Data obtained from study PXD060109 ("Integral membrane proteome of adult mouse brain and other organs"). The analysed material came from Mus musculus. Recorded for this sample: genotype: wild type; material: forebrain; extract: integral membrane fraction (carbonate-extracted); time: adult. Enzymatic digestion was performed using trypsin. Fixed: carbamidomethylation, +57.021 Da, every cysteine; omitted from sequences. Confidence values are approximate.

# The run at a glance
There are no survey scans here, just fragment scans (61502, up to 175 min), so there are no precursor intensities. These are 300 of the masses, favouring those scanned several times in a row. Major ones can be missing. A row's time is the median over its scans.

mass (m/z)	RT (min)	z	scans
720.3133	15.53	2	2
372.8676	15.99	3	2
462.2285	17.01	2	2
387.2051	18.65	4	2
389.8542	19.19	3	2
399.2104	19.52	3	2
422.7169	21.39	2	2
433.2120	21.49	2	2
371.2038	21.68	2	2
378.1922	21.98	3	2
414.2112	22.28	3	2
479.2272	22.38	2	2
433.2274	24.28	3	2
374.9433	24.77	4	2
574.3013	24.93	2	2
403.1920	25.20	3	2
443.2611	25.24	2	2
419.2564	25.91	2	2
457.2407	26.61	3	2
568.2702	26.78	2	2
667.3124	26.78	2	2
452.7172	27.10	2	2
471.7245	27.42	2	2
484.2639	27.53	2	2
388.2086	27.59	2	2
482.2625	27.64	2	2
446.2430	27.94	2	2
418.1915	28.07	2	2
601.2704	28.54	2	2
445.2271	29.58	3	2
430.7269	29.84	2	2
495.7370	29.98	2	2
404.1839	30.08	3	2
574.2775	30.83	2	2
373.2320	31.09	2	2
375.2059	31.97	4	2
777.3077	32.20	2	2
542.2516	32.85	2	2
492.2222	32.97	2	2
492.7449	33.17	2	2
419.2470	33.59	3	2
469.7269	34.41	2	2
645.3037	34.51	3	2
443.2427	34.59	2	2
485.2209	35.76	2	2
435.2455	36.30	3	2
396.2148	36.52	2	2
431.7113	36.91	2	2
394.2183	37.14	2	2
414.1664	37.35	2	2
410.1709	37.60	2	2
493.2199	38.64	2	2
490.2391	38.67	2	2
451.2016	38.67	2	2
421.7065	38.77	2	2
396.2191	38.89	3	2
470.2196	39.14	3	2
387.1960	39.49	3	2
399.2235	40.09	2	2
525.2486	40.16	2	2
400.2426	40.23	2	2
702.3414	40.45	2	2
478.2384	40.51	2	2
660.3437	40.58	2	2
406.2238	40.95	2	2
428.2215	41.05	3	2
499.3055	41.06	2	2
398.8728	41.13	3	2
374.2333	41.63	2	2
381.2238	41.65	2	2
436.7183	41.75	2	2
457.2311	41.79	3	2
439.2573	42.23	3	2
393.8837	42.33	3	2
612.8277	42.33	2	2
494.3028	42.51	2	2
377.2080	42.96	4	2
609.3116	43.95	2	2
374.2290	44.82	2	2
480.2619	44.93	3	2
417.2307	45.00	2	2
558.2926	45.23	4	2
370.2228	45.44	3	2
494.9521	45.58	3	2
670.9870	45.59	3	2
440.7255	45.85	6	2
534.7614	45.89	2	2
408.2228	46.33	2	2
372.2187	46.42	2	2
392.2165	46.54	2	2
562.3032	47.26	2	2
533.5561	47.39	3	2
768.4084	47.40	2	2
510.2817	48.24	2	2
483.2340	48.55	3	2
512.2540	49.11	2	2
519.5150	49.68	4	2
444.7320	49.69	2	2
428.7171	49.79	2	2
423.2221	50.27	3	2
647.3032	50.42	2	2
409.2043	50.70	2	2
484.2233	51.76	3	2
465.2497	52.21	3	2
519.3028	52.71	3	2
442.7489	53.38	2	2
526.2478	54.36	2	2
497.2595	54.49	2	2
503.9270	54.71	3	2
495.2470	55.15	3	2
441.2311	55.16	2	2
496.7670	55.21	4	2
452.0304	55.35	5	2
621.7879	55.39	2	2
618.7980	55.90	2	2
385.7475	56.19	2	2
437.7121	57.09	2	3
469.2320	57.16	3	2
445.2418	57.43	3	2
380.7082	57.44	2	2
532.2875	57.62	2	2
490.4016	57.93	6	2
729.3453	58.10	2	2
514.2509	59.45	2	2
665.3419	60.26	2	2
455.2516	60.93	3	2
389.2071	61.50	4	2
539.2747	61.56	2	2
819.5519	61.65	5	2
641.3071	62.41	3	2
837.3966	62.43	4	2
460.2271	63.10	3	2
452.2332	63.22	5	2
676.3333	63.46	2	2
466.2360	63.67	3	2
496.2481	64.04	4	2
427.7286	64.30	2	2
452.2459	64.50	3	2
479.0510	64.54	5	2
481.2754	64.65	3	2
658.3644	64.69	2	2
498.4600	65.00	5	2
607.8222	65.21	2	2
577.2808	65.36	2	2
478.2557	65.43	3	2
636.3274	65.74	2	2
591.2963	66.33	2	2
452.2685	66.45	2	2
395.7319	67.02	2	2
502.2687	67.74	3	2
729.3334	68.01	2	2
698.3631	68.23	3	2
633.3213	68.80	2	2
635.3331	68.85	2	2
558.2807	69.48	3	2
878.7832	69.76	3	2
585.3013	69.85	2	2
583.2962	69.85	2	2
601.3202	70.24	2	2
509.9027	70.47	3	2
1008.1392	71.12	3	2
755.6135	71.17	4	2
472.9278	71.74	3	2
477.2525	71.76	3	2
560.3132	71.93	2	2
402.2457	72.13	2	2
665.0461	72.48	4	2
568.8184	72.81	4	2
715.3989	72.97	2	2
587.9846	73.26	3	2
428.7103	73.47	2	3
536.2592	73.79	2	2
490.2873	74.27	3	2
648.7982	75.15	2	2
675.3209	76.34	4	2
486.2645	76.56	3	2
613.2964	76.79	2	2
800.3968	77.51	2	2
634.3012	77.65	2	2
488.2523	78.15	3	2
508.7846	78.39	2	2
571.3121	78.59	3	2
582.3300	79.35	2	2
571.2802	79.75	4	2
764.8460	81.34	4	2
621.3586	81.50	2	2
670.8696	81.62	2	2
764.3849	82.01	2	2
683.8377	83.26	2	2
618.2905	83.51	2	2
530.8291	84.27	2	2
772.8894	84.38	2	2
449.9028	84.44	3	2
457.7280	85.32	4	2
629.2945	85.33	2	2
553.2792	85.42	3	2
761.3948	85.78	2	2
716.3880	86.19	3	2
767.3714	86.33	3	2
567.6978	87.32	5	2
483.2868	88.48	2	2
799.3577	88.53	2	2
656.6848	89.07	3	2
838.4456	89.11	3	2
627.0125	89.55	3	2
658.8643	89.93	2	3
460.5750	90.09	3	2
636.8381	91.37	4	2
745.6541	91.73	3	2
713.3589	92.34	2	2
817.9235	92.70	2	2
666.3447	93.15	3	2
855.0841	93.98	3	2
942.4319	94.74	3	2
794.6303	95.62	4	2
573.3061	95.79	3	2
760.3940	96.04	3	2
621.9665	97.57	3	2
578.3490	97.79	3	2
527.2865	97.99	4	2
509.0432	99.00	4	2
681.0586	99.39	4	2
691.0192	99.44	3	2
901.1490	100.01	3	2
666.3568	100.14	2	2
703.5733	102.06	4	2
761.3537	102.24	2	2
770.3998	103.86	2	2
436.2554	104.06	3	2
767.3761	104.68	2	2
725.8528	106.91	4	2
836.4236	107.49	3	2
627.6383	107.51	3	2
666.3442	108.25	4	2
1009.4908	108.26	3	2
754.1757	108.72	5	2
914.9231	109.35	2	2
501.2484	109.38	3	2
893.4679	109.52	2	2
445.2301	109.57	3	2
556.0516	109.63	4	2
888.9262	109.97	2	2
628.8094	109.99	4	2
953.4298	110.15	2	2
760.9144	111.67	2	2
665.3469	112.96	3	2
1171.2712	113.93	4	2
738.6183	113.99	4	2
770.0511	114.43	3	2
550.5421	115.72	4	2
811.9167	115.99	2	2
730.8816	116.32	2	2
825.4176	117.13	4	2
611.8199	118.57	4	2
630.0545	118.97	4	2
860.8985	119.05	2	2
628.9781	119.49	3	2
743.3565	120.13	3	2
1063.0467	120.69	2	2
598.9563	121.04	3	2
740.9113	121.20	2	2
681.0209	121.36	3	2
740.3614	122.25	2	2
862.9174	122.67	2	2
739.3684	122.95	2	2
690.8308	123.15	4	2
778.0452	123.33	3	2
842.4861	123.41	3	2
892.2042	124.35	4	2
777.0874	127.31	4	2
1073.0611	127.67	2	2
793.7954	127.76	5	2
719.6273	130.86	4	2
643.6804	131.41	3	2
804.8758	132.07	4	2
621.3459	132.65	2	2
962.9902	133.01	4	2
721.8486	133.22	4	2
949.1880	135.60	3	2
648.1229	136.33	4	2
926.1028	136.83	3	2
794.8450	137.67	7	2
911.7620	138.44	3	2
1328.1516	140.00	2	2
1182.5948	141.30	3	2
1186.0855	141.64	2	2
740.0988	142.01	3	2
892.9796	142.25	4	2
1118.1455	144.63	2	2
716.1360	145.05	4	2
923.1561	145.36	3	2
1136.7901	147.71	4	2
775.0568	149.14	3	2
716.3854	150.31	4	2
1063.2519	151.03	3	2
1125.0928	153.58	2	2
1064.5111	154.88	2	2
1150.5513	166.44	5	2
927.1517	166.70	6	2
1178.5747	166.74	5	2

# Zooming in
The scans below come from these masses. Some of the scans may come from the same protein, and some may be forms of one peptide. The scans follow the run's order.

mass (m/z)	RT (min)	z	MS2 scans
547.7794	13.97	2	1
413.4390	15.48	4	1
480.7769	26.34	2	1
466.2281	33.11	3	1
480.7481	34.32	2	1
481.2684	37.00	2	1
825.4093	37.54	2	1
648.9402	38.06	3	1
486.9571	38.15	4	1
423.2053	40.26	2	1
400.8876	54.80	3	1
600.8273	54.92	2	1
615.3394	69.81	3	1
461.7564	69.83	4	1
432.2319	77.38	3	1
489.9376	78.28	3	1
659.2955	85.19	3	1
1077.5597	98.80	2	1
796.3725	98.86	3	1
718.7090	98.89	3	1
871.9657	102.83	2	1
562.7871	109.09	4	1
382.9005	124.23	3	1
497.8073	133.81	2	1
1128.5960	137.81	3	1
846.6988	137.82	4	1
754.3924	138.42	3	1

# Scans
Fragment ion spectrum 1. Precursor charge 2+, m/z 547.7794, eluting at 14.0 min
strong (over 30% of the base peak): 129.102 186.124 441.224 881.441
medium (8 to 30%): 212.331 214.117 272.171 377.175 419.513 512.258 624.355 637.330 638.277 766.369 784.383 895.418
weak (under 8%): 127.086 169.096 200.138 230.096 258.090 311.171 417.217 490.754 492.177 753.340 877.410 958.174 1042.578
Fragment matches: 624.355 [y5]; 784.383 [y6 +C]; 881.441 [y7 +P]; 441.224 [y7++]; 490.754 [y8++ +V]; 214.117 [b2 +NV]; 311.171 [b3 +P]; 129.102 [y1-H2O]; 766.369 [y6-H2O]; 186.124 [a2]; 230.096 [internal PC-CO]; 258.090 [internal PC]; 638.277 [internal PCSHR]
Suggested sequence: NVPCSHRPK
ID confidence: 98%
Could also be: none
Source protein: Plexin-A4 (Plxna4, Q80UG2)

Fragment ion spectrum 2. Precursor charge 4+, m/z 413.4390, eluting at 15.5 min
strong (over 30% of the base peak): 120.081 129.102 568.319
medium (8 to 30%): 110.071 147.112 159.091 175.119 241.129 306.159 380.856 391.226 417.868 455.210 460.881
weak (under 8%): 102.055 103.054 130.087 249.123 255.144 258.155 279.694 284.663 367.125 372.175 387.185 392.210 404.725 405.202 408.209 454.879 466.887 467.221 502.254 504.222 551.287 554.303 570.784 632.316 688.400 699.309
Fragment matches: no ion series assigned
Suggested sequence: unidentified

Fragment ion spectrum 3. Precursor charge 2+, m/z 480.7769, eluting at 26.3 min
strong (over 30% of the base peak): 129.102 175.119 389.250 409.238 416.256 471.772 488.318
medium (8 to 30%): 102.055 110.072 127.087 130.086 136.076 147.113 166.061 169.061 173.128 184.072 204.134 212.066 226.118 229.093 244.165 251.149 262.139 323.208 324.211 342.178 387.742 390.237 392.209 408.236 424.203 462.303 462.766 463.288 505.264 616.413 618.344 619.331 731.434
Fragment matches: 175.119 [y1 +R]; 389.250 [y3 +TI]; 488.318 [y4 +V]; 616.413 [y5 +K]; 387.742 [y7++ +GT]; 416.256 [y8++ +G]; 169.061 [b2-H2O]; 102.055 [a1]; 471.772 [precursor-H2O++]
Suggested sequence: EGGTKVTIR
ID confidence: 99%
Could also be: none
Source protein: Plexin-A4 (Plxna4, Q80UG2)

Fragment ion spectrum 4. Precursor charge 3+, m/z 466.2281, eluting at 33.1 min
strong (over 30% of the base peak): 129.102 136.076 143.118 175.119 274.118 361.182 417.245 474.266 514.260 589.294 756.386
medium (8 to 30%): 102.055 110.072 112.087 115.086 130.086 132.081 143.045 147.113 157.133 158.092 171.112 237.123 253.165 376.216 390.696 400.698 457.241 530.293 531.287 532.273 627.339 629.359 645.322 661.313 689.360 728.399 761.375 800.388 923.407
Fragment matches: 175.119 [y1 +R]; 361.182 [y3 +GE]; 474.266 [y4 +L]; 589.294 [y5 +D]; 129.102 [b2++ +KK]; 645.322 [b6]; 923.407 [b8 +YD]; 158.092 [y1-NH3]; 457.241 [y4-NH3]; 143.118 [internal LG-CO]; 171.112 [internal LG]; 102.055 [E immonium]; 112.087 [R-NH3 immonium]; 136.076 [Y immonium]
Suggested sequence: KKDEGSYDLGER
ID confidence: 99%
Could also be: none
Source protein: Syndecan-2 (Sdc2, P43407)

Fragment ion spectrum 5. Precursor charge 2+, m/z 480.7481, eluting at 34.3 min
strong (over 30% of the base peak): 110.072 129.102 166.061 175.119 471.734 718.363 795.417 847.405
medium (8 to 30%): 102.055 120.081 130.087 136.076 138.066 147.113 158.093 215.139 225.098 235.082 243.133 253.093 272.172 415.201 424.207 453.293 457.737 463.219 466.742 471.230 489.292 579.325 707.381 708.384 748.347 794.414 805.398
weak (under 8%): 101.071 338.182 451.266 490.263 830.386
Fragment matches: 175.119 [y1 +R]; 489.292 [y3 +WK]; 718.363 [y5 +ND]; 847.405 [y6 +E]; 424.207 [y6++]; 243.133 [b2 +IE]; 158.093 [y1-NH3]; 830.386 [y6-NH3]; 415.201 [y6-H2O++]; 215.139 [a2]; 102.055 [E immonium]
Suggested sequence: IENDWKR
ID confidence: 95%
Could also be: none
Source protein: Plexin-A4 (Plxna4, Q80UG2)

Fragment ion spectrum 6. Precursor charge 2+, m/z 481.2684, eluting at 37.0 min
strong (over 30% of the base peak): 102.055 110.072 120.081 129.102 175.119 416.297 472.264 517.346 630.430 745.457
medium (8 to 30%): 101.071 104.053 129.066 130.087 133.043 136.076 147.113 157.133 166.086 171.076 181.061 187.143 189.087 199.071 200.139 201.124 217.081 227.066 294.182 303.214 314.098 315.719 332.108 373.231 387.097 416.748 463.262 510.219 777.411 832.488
Fragment matches: 175.119 [y1 +R]; 303.214 [y2 +K]; 416.297 [y3 +L]; 517.346 [y4 +T]; 630.430 [y5 +L]; 315.719 [y5++]; 745.457 [y6 +D]; 373.231 [y6++]; 832.488 [y7 +S]; 416.748 [y7++]; 217.081 [b2 +ES]; 332.108 [b3 +D]; 199.071 [b2-H2O]; 314.098 [b3-H2O]; 102.055 [a1]; 189.087 [a2]; 472.264 [precursor-H2O++]
Suggested sequence: ESDLTLKR
ID confidence: 99%
Could also be: none
Source protein: Plexin-A4 (Plxna4, Q80UG2)

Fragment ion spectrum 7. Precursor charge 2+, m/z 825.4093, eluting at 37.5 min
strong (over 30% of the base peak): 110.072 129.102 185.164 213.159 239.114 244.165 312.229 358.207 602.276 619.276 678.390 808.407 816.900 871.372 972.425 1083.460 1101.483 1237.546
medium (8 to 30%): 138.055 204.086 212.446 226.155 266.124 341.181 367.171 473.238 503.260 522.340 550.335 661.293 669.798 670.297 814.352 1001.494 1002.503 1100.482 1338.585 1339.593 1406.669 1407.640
Fragment matches: 244.165 [y2 +PK]; 358.207 [y3 +N]; 473.238 [y4 +D]; 602.276 [y5 +E]; 814.352 [y7 +PD]; 871.372 [y8 +G]; 972.425 [y9 +T]; 1100.482 [y10 +Q]; 1237.546 [y11 +H]; 619.276 [y11++]; 1338.585 [y12 +T]; 669.798 [y12++]; 213.159 [b2 +VL]; 312.229 [b3 +V]; 550.335 [b5 +TH]; 678.390 [b6 +Q]; 1406.669 [b13]; 129.102 [y1-H2O]; 226.155 [y2-H2O]; 341.181 [y3-NH3]; 1083.460 [y10-NH3]; 661.293 [y12-NH3++]; 185.164 [a2]; 522.340 [a5]; 816.900 [precursor-NH3++]; 239.114 [internal TH]; 266.124 [internal HQ]; 367.171 [internal THQ]; 110.072 [H immonium]; 670.297 [y12++ iso1]; 1101.483 [y10 iso1]; 1339.593 [y12 iso1]
Suggested sequence: VLVTHQTGPDEDNPK
ID confidence: 99%
Could also be: none
Source protein: Plexin-A4 (Plxna4, Q80UG2)

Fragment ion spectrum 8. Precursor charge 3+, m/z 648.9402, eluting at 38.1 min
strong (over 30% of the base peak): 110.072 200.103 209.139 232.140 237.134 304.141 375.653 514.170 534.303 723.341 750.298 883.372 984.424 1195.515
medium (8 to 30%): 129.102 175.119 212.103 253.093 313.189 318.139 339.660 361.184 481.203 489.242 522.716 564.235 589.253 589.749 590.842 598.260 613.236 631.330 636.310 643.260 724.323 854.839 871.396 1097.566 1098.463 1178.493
Fragment matches: 175.119 [y1 +R]; 232.140 [y2 +G]; 361.184 [y3 +E]; 489.242 [y4 +Q]; 636.310 [y5 +F]; 723.341 [y6 +S]; 883.372 [y7 +C]; 984.424 [y8 +T]; 1098.463 [y9 +N]; 1195.515 [y10 +P]; 598.260 [y10++]; 854.839 [y14++]; 237.134 [b2 +HV]; 318.139 [b5++ +CTH]; 750.298 [b6 +D]; 375.653 [b6++]; 481.203 [b8++ +PN]; 1178.493 [y10-NH3]; 589.253 [y10-H2O++]; 589.749 [y10-NH3++]; 522.716 [b9-H2O++]; 209.139 [a2]; 643.260 [precursor-NH3+++]; 212.103 [internal PN]; 253.093 [internal HD]; 514.170 [internal CTHD]; 110.072 [H immonium]
Suggested sequence: HVCTHDPNTCSFQEGR
ID confidence: 99%
Could also be: none
Source protein: Plexin-A4 (Plxna4, Q80UG2)

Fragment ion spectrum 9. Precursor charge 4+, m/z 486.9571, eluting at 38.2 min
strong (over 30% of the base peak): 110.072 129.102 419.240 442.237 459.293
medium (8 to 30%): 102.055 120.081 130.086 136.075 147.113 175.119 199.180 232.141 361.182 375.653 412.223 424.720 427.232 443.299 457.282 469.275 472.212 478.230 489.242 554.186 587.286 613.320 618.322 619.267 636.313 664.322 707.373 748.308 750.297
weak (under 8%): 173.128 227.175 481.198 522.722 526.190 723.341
The same neutral mass as scan 8, in a different charge state and at about the same time. The peaks in common include that scan's b6++, b8++, y1, y2, y3, y4, y5 and y6.
Fragment matches: 175.119 [y1 +R]; 232.141 [y2 +G]; 361.182 [y3 +E]; 489.242 [y4 +Q]; 636.313 [y5 +F]; 723.341 [y6 +S]; 750.297 [b6]; 375.653 [b6++]; 481.198 [b8++ +PN]; 472.212 [y4-NH3]; 522.722 [b9-H2O++]; 102.055 [E immonium]; 110.072 [H immonium]; 120.081 [F immonium]
Suggested sequence: HVCTHDPNTCSFQEGR
ID confidence: 99%
Could also be: none
Source protein: Plexin-A4 (Plxna4, Q80UG2)

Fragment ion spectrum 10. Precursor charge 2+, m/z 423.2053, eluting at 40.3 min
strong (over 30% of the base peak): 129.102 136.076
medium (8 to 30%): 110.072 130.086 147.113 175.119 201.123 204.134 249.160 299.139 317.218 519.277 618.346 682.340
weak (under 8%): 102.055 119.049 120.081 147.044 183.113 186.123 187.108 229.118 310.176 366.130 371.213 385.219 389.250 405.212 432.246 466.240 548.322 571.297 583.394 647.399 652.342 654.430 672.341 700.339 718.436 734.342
Fragment matches: 147.113 [y1 +K]; 204.134 [y2 +G]; 317.218 [y3 +I]; 432.246 [y4 +D]; 519.277 [y5 +S]; 682.340 [y6 +Y]; 129.102 [y1-H2O]; 130.086 [y1-NH3]; 186.123 [y2-H2O]; 187.108 [y2-NH3]; 299.139 [a2]; 201.123 [internal DI-CO]; 229.118 [internal DI]; 366.130 [internal YSD]; 136.076 [Y immonium]
Suggested sequence: YYSDIGK
ID confidence: 99%
Could also be: none
Source protein: Plexin-A4 (Plxna4, Q80UG2)

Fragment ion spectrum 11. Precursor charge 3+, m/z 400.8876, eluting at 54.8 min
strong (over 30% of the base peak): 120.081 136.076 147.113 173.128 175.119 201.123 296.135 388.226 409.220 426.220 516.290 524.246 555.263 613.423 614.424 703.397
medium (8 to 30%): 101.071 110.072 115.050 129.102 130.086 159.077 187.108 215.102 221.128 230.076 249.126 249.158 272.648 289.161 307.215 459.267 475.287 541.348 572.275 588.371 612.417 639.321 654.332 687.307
Fragment matches: 175.119 [y1 +R]; 289.161 [y2 +N]; 388.226 [y3 +V]; 459.267 [y4 +A]; 516.290 [y5 +G]; 159.077 [b2 +TG]; 296.135 [b3 +H]; 409.220 [b4 +I]; 110.072 [H immonium]; 136.076 [Y immonium]
Suggested sequence: TGHIYLGAVNR
ID confidence: 99%
Could also be: none
Source protein: Plexin-A4 (Plxna4, Q80UG2)

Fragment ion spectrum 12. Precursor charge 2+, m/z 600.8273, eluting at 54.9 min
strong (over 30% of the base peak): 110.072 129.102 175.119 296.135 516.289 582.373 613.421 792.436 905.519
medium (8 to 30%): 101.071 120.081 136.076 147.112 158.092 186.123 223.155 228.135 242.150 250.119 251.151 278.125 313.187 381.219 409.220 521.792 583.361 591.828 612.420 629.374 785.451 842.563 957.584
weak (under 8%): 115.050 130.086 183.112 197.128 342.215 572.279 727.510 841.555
Same neutral mass as scan 11, at another charge and at about the same time. Shared peaks include that scan's b3, b4, y1 and y5.
Fragment matches: 175.119 [y1 +R]; 516.289 [y5]; 629.374 [y6 +L]; 792.436 [y7 +Y]; 905.519 [y8 +I]; 521.792 [y9++ +H]; 296.135 [b3 +TGH]; 409.220 [b4 +I]; 572.279 [b5 +Y]; 158.092 [y1-NH3]; 278.125 [b3-H2O]; 223.155 [internal HI-CO]; 228.135 [internal GAV]; 242.150 [internal LGA]; 251.151 [internal HI]; 110.072 [H immonium]; 136.076 [Y immonium]
Suggested sequence: TGHIYLGAVNR
ID confidence: 99%
Could also be: none
Source protein: Plexin-A4 (Plxna4, Q80UG2)

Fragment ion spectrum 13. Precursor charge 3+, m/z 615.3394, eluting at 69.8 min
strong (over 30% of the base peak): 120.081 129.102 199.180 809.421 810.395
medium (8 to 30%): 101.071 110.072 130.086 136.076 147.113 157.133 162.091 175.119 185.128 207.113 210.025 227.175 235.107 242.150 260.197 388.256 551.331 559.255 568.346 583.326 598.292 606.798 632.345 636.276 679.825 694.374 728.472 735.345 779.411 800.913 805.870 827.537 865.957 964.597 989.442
Fragment matches: 147.113 [y1 +K]; 260.197 [y2 +L]; 388.256 [y3 +Q]; 728.472 [y6 +VQL]; 827.537 [y7 +V]; 964.597 [y8 +H]; 551.331 [y9++ +H]; 694.374 [y12++ +NGD]; 809.421 [y14++ +TE]; 865.957 [y15++ +I]; 227.175 [b2 +II]; 129.102 [y1-H2O]; 130.086 [y1-NH3]; 800.913 [y14-NH3++]; 199.180 [a2]; 242.150 [internal QL]; 101.071 [Q immonium]; 110.072 [H immonium]
Suggested sequence: IITENGDHHVVQLQLK
ID confidence: 99%
Could also be: none
Source protein: Plexin-A4 (Plxna4, Q80UG2)

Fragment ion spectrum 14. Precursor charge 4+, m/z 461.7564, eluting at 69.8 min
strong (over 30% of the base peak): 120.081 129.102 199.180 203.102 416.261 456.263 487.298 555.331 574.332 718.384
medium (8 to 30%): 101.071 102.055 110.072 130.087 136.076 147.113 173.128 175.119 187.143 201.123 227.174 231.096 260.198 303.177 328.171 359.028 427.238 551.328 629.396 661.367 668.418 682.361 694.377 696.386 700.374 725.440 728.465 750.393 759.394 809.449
Same neutral mass as scan 13, in a different charge state and at about the same time. Shared peaks include scan 13's b2, y1, y2, y6, y9++ and y12++.
Fragment matches: 147.113 [y1 +K]; 260.198 [y2 +L]; 629.396 [y5 +QLQ]; 728.465 [y6 +V]; 551.328 [y9++ +HHV]; 694.377 [y12++ +NGD]; 227.174 [b2 +II]; 129.102 [y1-H2O]; 130.087 [y1-NH3]; 199.180 [a2]; 101.071 [Q immonium]; 102.055 [E immonium]; 110.072 [H immonium]
Suggested sequence: IITENGDHHVVQLQLK
ID confidence: 90%
Could also be: none
Source protein: Plexin-A4 (Plxna4, Q80UG2)
Likely also present: KPMVVLGSSALQR [z=3] - 175.119 [y1]; 303.177 [y2]; 416.261 [y3]; 456.263 [b4]; 487.298 [y4]; 555.331 [b5]; 574.332 [y5]; 668.418 [b6]; 718.384 [y7]; 725.440 [b7]

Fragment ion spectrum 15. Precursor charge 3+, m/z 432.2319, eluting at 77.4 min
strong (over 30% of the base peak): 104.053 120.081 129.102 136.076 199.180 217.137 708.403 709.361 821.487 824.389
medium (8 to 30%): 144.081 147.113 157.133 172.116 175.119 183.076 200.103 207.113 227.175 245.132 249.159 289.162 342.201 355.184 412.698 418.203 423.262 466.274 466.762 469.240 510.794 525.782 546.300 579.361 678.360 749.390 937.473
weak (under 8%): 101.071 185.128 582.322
Fragment matches: 175.119 [y1 +R]; 289.162 [y2 +N]; 418.203 [y3 +E]; 546.300 [y4 +K]; 709.361 [y5 +Y]; 355.184 [y5++]; 824.389 [y6 +D]; 412.698 [y6++]; 937.473 [y7 +I]; 469.240 [y7++]; 525.782 [y8++ +L]; 582.322 [y9++ +L]; 245.132 [b2 +ML]; 749.390 [b6]; 217.137 [a2]; 199.180 [internal LL-CO]; 227.175 [internal LL]; 342.201 [internal LID]; 104.053 [M immonium]; 136.076 [Y immonium]
Suggested sequence: MLLIDYKENR
ID confidence: 99%
Could also be: none
Source protein: Plexin-A4 (Plxna4, Q80UG2)
Likely also present: LYAQLEIYKR [z=3] - 466.274 [y3]; 579.361 [y4]; 708.403 [y5]; 821.487 [y6]

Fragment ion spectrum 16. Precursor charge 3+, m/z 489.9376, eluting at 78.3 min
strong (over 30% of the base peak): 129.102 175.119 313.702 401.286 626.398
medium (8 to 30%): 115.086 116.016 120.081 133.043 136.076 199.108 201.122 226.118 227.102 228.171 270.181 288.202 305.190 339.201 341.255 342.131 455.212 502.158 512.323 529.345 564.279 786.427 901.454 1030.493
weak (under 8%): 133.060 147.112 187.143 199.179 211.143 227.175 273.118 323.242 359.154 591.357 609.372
Fragment matches: 175.119 [y1 +R]; 288.202 [y2 +L]; 401.286 [y3 +L]; 529.345 [y4 +Q]; 626.398 [y5 +P]; 313.702 [y5++]; 786.427 [y6 +C]; 901.454 [y7 +D]; 1030.493 [y8 +E]; 564.279 [y9++ +P]; 228.171 [b2 +VK]; 341.255 [b3 +L]; 512.323 [y4-NH3]; 609.372 [y5-NH3]; 305.190 [y5-NH3++]; 211.143 [b2-NH3]; 323.242 [b3-H2O]; 199.108 [internal PE-CO]; 199.179 [internal LL-CO]; 226.118 [internal PQ]; 227.102 [internal PE]; 227.175 [internal LL]; 339.201 [internal PQL]; 342.131 [internal PED]; 455.212 [internal LPED]; 502.158 [internal PEDC]; 133.043 [C(cam) immonium]
Suggested sequence: VKLPEDCPQLLR
ID confidence: 99%
Could also be: none
Source protein: Plexin-A4 (Plxna4, Q80UG2)

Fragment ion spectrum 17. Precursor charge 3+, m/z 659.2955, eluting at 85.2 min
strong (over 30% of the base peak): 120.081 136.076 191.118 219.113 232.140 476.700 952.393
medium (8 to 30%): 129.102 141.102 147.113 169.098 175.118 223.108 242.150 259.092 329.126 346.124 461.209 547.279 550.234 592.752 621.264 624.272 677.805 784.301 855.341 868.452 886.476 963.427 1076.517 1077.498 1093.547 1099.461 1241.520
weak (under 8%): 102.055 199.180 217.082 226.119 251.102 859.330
Fragment matches: 147.113 [y1 +K]; 859.330 [y7]; 592.752 [y10++ +PLD]; 1241.520 [y11 +G]; 621.264 [y11++]; 677.805 [y12++ +L]; 251.102 [b2 +YS]; 129.102 [y1-H2O]; 223.108 [a2]; 102.055 [E immonium]; 136.076 [Y immonium]
Suggested sequence: YSEEILGPLDHDDQCGK
ID confidence: 90%
Could also be: none
Source protein: Plexin-A4 (Plxna4, Q80UG2)
Likely also present: AFFPACYGGDGR [z=2] - 175.118 [y1]; 219.113 [b2]; 232.140 [y2]; 461.209 [y5]; 624.272 [y6]; 784.301 [y7]; 855.341 [y8]; 952.393 [y9]; 1099.461 [y10]

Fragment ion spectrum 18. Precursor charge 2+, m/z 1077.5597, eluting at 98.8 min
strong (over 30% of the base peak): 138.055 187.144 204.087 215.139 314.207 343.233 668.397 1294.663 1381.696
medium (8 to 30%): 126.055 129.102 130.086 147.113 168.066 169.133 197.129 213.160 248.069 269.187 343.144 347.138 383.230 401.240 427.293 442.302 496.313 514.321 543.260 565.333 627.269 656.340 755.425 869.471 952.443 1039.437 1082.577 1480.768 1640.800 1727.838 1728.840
Fragment matches: 147.113 [y1 +K]; 343.233 [y3 +PV]; 442.302 [y4 +V]; 668.397 [y6 +PE]; 755.425 [y7 +S]; 869.471 [y8 +N]; 1082.577 [y10 +NV]; 1294.663 [y12 +PD]; 1381.696 [y13 +S]; 1480.768 [y14 +V]; 1640.800 [y15 +C]; 1727.838 [y16 +S]; 215.139 [b2 +TL]; 314.207 [b3 +V]; 427.293 [b4 +L]; 514.321 [b5 +S]; 129.102 [y1-H2O]; 130.086 [y1-NH3]; 197.129 [b2-H2O]; 496.313 [b5-H2O]; 656.340 [b6-H2O]; 187.144 [a2]; 213.160 [internal LV]; 248.069 [internal SC]; 347.138 [internal SCV]; 627.269 [internal PDNVNS]; 1728.840 [y16 iso1]
Suggested sequence: TLVLSCVSPDNVNSPEVPVK
ID confidence: 99%
Could also be: none
Source protein: Plexin-A4 (Plxna4, Q80UG2)

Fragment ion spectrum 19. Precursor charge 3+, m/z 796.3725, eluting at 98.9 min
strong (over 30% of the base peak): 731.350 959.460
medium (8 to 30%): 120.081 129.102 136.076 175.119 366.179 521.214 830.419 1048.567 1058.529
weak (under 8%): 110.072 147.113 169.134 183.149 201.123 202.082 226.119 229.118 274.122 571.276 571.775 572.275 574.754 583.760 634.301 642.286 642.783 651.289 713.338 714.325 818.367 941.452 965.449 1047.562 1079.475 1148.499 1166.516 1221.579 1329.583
Fragment matches: 175.119 [y1 +R]; 521.214 [y4 +GCE]; 634.301 [y5 +I]; 731.350 [y6 +P]; 366.179 [y6++]; 830.419 [y7 +V]; 959.460 [y8 +E]; 1058.529 [y9 +V]; 274.122 [b2 +LC]; 818.367 [b7]; 965.449 [b8 +F]; 1079.475 [b9 +N]; 1166.516 [b10 +S]; 583.760 [b10++]; 1329.583 [b11 +Y]; 713.338 [y6-H2O]; 714.325 [y6-NH3]; 941.452 [y8-H2O]; 1148.499 [b10-H2O]; 574.754 [b10-H2O++]; 201.123 [internal VE-CO]; 202.082 [internal NS]; 229.118 [internal VE]; 120.081 [F immonium]; 136.076 [Y immonium]
Suggested sequence: LCKEDTAFNSYVEVPIGCER
ID confidence: 99%
Could also be: none
Source protein: Plexin-A4 (Plxna4, Q80UG2)

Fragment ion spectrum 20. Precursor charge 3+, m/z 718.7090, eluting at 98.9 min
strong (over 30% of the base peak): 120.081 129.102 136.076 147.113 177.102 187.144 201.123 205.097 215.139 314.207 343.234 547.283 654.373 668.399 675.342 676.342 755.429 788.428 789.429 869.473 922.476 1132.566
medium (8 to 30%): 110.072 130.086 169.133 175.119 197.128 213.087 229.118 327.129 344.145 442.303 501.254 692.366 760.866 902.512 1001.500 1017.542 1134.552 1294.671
Same neutral mass as scan 18, at another charge and at about the same time. The peaks in common include scan 18's b3, y1, y3, y4, y6, y7, y8 and y12.
Fragment matches: 147.113 [y1 +K]; 343.234 [y3 +PV]; 442.303 [y4 +V]; 668.399 [y6 +PE]; 755.429 [y7 +S]; 869.473 [y8 +N]; 1294.671 [y12]; 215.139 [b2 +TL]; 314.207 [b3 +V]; 129.102 [y1-H2O]; 130.086 [y1-NH3]; 197.128 [b2-H2O]; 187.144 [a2]; 327.129 [internal PDN]
Suggested sequence: TLVLSCVSPDNVNSPEVPVK
ID confidence: 90%
Could also be: none
Source protein: Plexin-A4 (Plxna4, Q80UG2)

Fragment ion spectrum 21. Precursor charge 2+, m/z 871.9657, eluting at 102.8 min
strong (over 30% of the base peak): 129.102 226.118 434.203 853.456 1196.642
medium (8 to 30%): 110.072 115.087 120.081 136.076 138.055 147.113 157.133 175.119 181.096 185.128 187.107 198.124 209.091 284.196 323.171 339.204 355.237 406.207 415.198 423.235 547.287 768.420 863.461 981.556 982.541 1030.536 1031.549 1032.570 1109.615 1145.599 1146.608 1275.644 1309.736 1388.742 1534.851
Fragment matches: 175.119 [y1 +R]; 423.235 [y3 +TF]; 853.456 [y7]; 981.556 [y8 +K]; 1109.615 [y9 +Q]; 1196.642 [y10 +S]; 1309.736 [y11 +L]; 1534.851 [y13 +PQ]; 209.091 [b2 +(pyro)-QP]; 434.203 [b4 +PQ]; 547.287 [b5 +L]; 406.207 [y3-NH3]; 181.096 [a2]; 863.461 [precursor-NH3++]; 198.124 [internal PQ-CO]; 226.118 [internal PQ]; 323.171 [internal PPQ]; 339.204 [internal PQL]; 120.081 [F immonium]
Suggested sequence: (pyro)-QPPQLSQKPSFVTFR
ID confidence: 99%
Could also be: none
Source protein: Plexin-A4 (Plxna4, Q80UG2)

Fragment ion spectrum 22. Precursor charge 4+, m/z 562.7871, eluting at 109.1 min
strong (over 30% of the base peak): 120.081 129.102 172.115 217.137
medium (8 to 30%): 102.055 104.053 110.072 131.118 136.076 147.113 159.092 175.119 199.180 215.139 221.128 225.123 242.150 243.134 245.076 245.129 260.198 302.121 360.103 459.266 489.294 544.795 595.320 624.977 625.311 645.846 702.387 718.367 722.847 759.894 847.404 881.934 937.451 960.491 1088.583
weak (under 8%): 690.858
Relative to scan 5, this peptide measures about 1287.64 Da heavier. Shared peaks include that scan's y1, y3, y5 and y6.
Fragment matches: 175.119 [y1 +R]; 489.294 [y3 +WK]; 718.367 [y5 +ND]; 847.404 [y6 +E]; 960.491 [y7 +I]; 1088.583 [y8 +K]; 544.795 [y8++]; 595.320 [y9++ +T]; 645.846 [y10++ +T]; 702.387 [y11++ +I]; 759.894 [y12++ +D]; 881.934 [y14++ +DE]; 245.129 [b2 +MI]; 937.451 [y15-NH3++]; 217.137 [a2]; 215.139 [internal IT]; 225.123 [internal IE-H2O]; 242.150 [internal LQ]; 243.134 [internal IE]; 245.076 [internal DE]; 360.103 [internal DED]; 102.055 [E immonium]; 104.053 [M immonium]; 159.092 [W immonium]
Suggested sequence: MILQDEDITTKIENDWKR
ID confidence: 99%
Could also be: none
Source protein: Plexin-A4 (Plxna4, Q80UG2)

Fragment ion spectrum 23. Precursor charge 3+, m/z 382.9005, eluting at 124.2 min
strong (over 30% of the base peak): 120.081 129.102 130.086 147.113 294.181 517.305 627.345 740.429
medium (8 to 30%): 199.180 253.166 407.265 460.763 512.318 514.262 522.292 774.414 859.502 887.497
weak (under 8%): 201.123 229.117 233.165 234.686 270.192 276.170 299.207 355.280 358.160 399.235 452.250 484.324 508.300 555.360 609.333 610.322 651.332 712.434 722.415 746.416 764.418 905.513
Fragment matches: 147.113 [y1 +K]; 294.181 [y2 +F]; 407.265 [y3 +L]; 522.292 [y4 +D]; 651.332 [y5 +E]; 764.418 [y6 +L]; 460.763 [y7++ +R]; 517.305 [y8++ +L]; 740.429 [b6]; 129.102 [y1-H2O]; 130.086 [y1-NH3]; 276.170 [y2-H2O]; 452.250 [y7-NH3++]; 508.300 [y8-H2O++]; 722.415 [b6-H2O]; 199.180 [a2]; 355.280 [a3]; 712.434 [a6]; 201.123 [internal DL-CO]; 229.117 [internal DL]; 270.192 [internal LR]; 358.160 [internal LED]; 399.235 [internal RLE]; 512.318 [internal LRLE]; 514.262 [internal RLED]; 120.081 [F immonium]
Suggested sequence: LLRLEDLFK
ID confidence: 99%
Could also be: none
Source protein: Plexin-A4 (Plxna4, Q80UG2)

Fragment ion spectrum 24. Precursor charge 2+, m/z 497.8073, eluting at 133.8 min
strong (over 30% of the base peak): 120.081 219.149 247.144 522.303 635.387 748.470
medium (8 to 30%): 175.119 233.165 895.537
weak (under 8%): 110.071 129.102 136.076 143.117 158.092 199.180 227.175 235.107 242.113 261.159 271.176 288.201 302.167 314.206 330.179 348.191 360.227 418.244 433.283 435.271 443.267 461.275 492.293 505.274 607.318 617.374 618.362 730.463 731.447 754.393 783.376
Fragment matches: 175.119 [y1 +R]; 288.201 [y2 +I]; 435.271 [y3 +F]; 522.303 [y4 +S]; 635.387 [y5 +L]; 748.470 [y6 +L]; 895.537 [y7 +F]; 247.144 [b2 +VF]; 360.227 [b3 +L]; 158.092 [y1-NH3]; 271.176 [y2-NH3]; 418.244 [y3-NH3]; 505.274 [y4-NH3]; 617.374 [y5-H2O]; 618.362 [y5-NH3]; 730.463 [y6-H2O]; 731.447 [y6-NH3]; 219.149 [a2]; 199.180 [internal LL-CO]; 227.175 [internal LL]; 233.165 [internal FL-CO]; 235.107 [internal SF]; 261.159 [internal FL]; 314.206 [internal LLS]; 330.179 [internal LSF-H2O]; 348.191 [internal LSF]; 461.275 [internal FLLS]; 120.081 [F immonium]
Suggested sequence: VFLLSFIR
ID confidence: 99%
Could also be: none
Source protein: Plexin-A4 (Plxna4, Q80UG2)

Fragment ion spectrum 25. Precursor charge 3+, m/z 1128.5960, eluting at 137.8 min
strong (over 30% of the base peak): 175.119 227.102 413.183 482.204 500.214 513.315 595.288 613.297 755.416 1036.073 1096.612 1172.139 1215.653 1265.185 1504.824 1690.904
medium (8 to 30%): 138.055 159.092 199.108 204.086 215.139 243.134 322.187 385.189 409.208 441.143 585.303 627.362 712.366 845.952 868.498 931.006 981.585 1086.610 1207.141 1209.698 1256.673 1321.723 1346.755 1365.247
Fragment matches: 175.119 [y1 +R]; 513.315 [y4 +PQI]; 627.362 [y5 +N]; 755.416 [y6 +Q]; 868.498 [y7 +I]; 981.585 [y8 +L]; 1096.612 [y9 +D]; 1209.698 [y10 +L]; 1346.755 [y11 +H]; 1504.824 [y13 +GT]; 1690.904 [y14 +W]; 845.952 [y14++]; 931.006 [y16++ +AV]; 1036.073 [y18++ +PI]; 1086.610 [y19++ +T]; 1172.139 [y21++ +GN]; 1215.653 [y22++ +S]; 1265.185 [y23++ +V]; 1321.723 [y24++ +I]; 1365.247 [y25++ +S]; 243.134 [b2 +IE]; 1207.141 [y22-NH3++]; 1256.673 [y23-NH3++]; 215.139 [a2]; 199.108 [internal TP]; 227.102 [internal EP]; 413.183 [internal PEW]; 500.214 [internal PEWS]; 613.297 [internal PEWSI]; 712.366 [internal PEWSIV]; 159.092 [W immonium]
Suggested sequence: IEPEWSIVSGNTPIAVWGTHLDLIQNPQIR
ID confidence: 99%
Could also be: none
Source protein: Plexin-A4 (Plxna4, Q80UG2)

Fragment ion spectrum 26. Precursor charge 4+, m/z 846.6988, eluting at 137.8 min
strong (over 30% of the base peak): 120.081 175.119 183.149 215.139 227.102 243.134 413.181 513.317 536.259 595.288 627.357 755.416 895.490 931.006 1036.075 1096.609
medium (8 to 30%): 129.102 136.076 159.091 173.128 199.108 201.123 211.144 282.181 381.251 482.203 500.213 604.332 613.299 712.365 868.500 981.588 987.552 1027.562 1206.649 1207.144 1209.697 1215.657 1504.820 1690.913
The same neutral mass as scan 25, in a different charge state and at about the same time. Shared peaks include scan 25's y8, y9, y10, y13, y14, y16++, y18++ and y22++.
Fragment matches: 175.119 [y1 +R]; 513.317 [y4 +PQI]; 627.357 [y5 +N]; 755.416 [y6 +Q]; 868.500 [y7 +I]; 981.588 [y8 +L]; 1096.609 [y9 +D]; 1209.697 [y10 +L]; 1504.820 [y13 +GTH]; 1690.913 [y14 +W]; 895.490 [y15++ +V]; 931.006 [y16++ +A]; 987.552 [y17++ +I]; 1036.075 [y18++ +P]; 1215.657 [y22++]; 243.134 [b2 +IE]; 1027.562 [y18-NH3++]; 1206.649 [y22-H2O++]; 1207.144 [y22-NH3++]; 215.139 [a2]; 173.128 [internal SI-CO]; 183.149 [internal PI-CO]; 199.108 [internal TP]; 201.123 [internal SI]; 211.144 [internal PI]; 227.102 [internal EP]; 282.181 [internal PIA]; 381.251 [internal PIAV]; 413.181 [internal PEW]; 500.213 [internal PEWS]; 613.299 [internal PEWSI]; 712.365 [internal PEWSIV]; 159.091 [W immonium]
Suggested sequence: IEPEWSIVSGNTPIAVWGTHLDLIQNPQIR
ID confidence: 99%
Could also be: none
Source protein: Plexin-A4 (Plxna4, Q80UG2)

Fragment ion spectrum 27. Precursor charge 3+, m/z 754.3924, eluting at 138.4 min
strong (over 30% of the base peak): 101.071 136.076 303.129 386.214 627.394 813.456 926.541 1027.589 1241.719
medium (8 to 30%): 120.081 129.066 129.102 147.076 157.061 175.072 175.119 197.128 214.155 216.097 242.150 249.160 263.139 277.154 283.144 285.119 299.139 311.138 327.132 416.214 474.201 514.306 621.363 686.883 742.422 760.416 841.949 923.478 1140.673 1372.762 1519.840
Fragment matches: 175.119 [y1 +R]; 386.214 [y3 +PN]; 514.306 [y4 +K]; 627.394 [y5 +L]; 742.422 [y6 +D]; 813.456 [y7 +A]; 926.541 [y8 +L]; 1027.589 [y9 +T]; 1140.673 [y10 +L]; 1241.719 [y11 +T]; 621.363 [y11++]; 1372.762 [y12 +M]; 686.883 [y12++]; 1519.840 [y13 +F]; 760.416 [y13++]; 841.949 [y14++ +Y]; 923.478 [y15++ +Y]; 175.072 [b2 +SS]; 303.129 [b3 +Q]; 416.214 [b4 +L]; 157.061 [b2-H2O]; 285.119 [b3-H2O]; 147.076 [a2]; 214.155 [internal QL-CO]; 216.097 [internal SQ]; 242.150 [internal QL]; 249.160 [internal LY-CO]; 277.154 [internal LY]; 283.144 [internal YF-CO]; 299.139 [internal YY-CO]; 311.138 [internal YF]; 327.132 [internal YY]; 474.201 [internal YYF]; 101.071 [Q immonium]; 120.081 [F immonium]; 136.076 [Y immonium]
Suggested sequence: SSQLYYFMTLTLADLKPNR
ID confidence: 99%
Could also be: none
Source protein: Plexin-A4 (Plxna4, Q80UG2)

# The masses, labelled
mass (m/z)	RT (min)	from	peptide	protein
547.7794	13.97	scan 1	NVPCSHRPK	Plxna4
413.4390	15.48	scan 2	no label	-
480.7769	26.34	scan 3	EGGTKVTIR	Plxna4
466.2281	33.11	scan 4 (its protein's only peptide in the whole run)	KKDEGSYDLGER	Sdc2 (rests on one peptide)
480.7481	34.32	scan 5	IENDWKR	Plxna4
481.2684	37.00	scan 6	ESDLTLKR	Plxna4
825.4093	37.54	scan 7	VLVTHQTGPDEDNPK	Plxna4
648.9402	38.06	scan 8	HVCTHDPNTCSFQEGR	Plxna4
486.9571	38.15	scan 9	HVCTHDPNTCSFQEGR	Plxna4
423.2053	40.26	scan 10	YYSDIGK	Plxna4
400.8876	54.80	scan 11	TGHIYLGAVNR	Plxna4
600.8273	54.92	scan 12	TGHIYLGAVNR	Plxna4
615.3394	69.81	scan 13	IITENGDHHVVQLQLK	Plxna4
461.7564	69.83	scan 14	IITENGDHHVVQLQLK	Plxna4
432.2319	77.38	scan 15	MLLIDYKENR	Plxna4
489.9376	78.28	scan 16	VKLPEDCPQLLR	Plxna4
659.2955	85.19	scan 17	YSEEILGPLDHDDQCGK	Plxna4
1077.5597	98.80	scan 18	TLVLSCVSPDNVNSPEVPVK	Plxna4
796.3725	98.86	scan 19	LCKEDTAFNSYVEVPIGCER	Plxna4
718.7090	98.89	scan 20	TLVLSCVSPDNVNSPEVPVK	Plxna4
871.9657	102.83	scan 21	(pyro)-QPPQLSQKPSFVTFR	Plxna4
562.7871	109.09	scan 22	MILQDEDITTKIENDWKR	Plxna4
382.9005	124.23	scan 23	LLRLEDLFK	Plxna4
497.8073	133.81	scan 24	VFLLSFIR	Plxna4
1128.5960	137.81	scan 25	IEPEWSIVSGNTPIAVWGTHLDLIQNPQIR	Plxna4
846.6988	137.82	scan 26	IEPEWSIVSGNTPIAVWGTHLDLIQNPQIR	Plxna4
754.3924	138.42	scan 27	SSQLYYFMTLTLADLKPNR	Plxna4

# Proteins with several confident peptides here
- Scans 1, 3, 5, 6, 7, 8, 9, 10, 11, 12, 13, 14, 15, 16, 17, 18, 19, 20, 21, 22, 23, 24, 25, 26 and 27: 20 peptides of Plexin-A4 (Plxna4, Q80UG2). These scans cover residues 29-43, 59-69, 79-93, 116-125, 139-147, 282-301, 622-637, 678-705, 870-878, 944-962, 1044-1073, 1265-1272, 1362-1369, 1498-1517, 1538-1546, 1562-1579, 1813-1819 and 1859-1875 of its 1893 residues.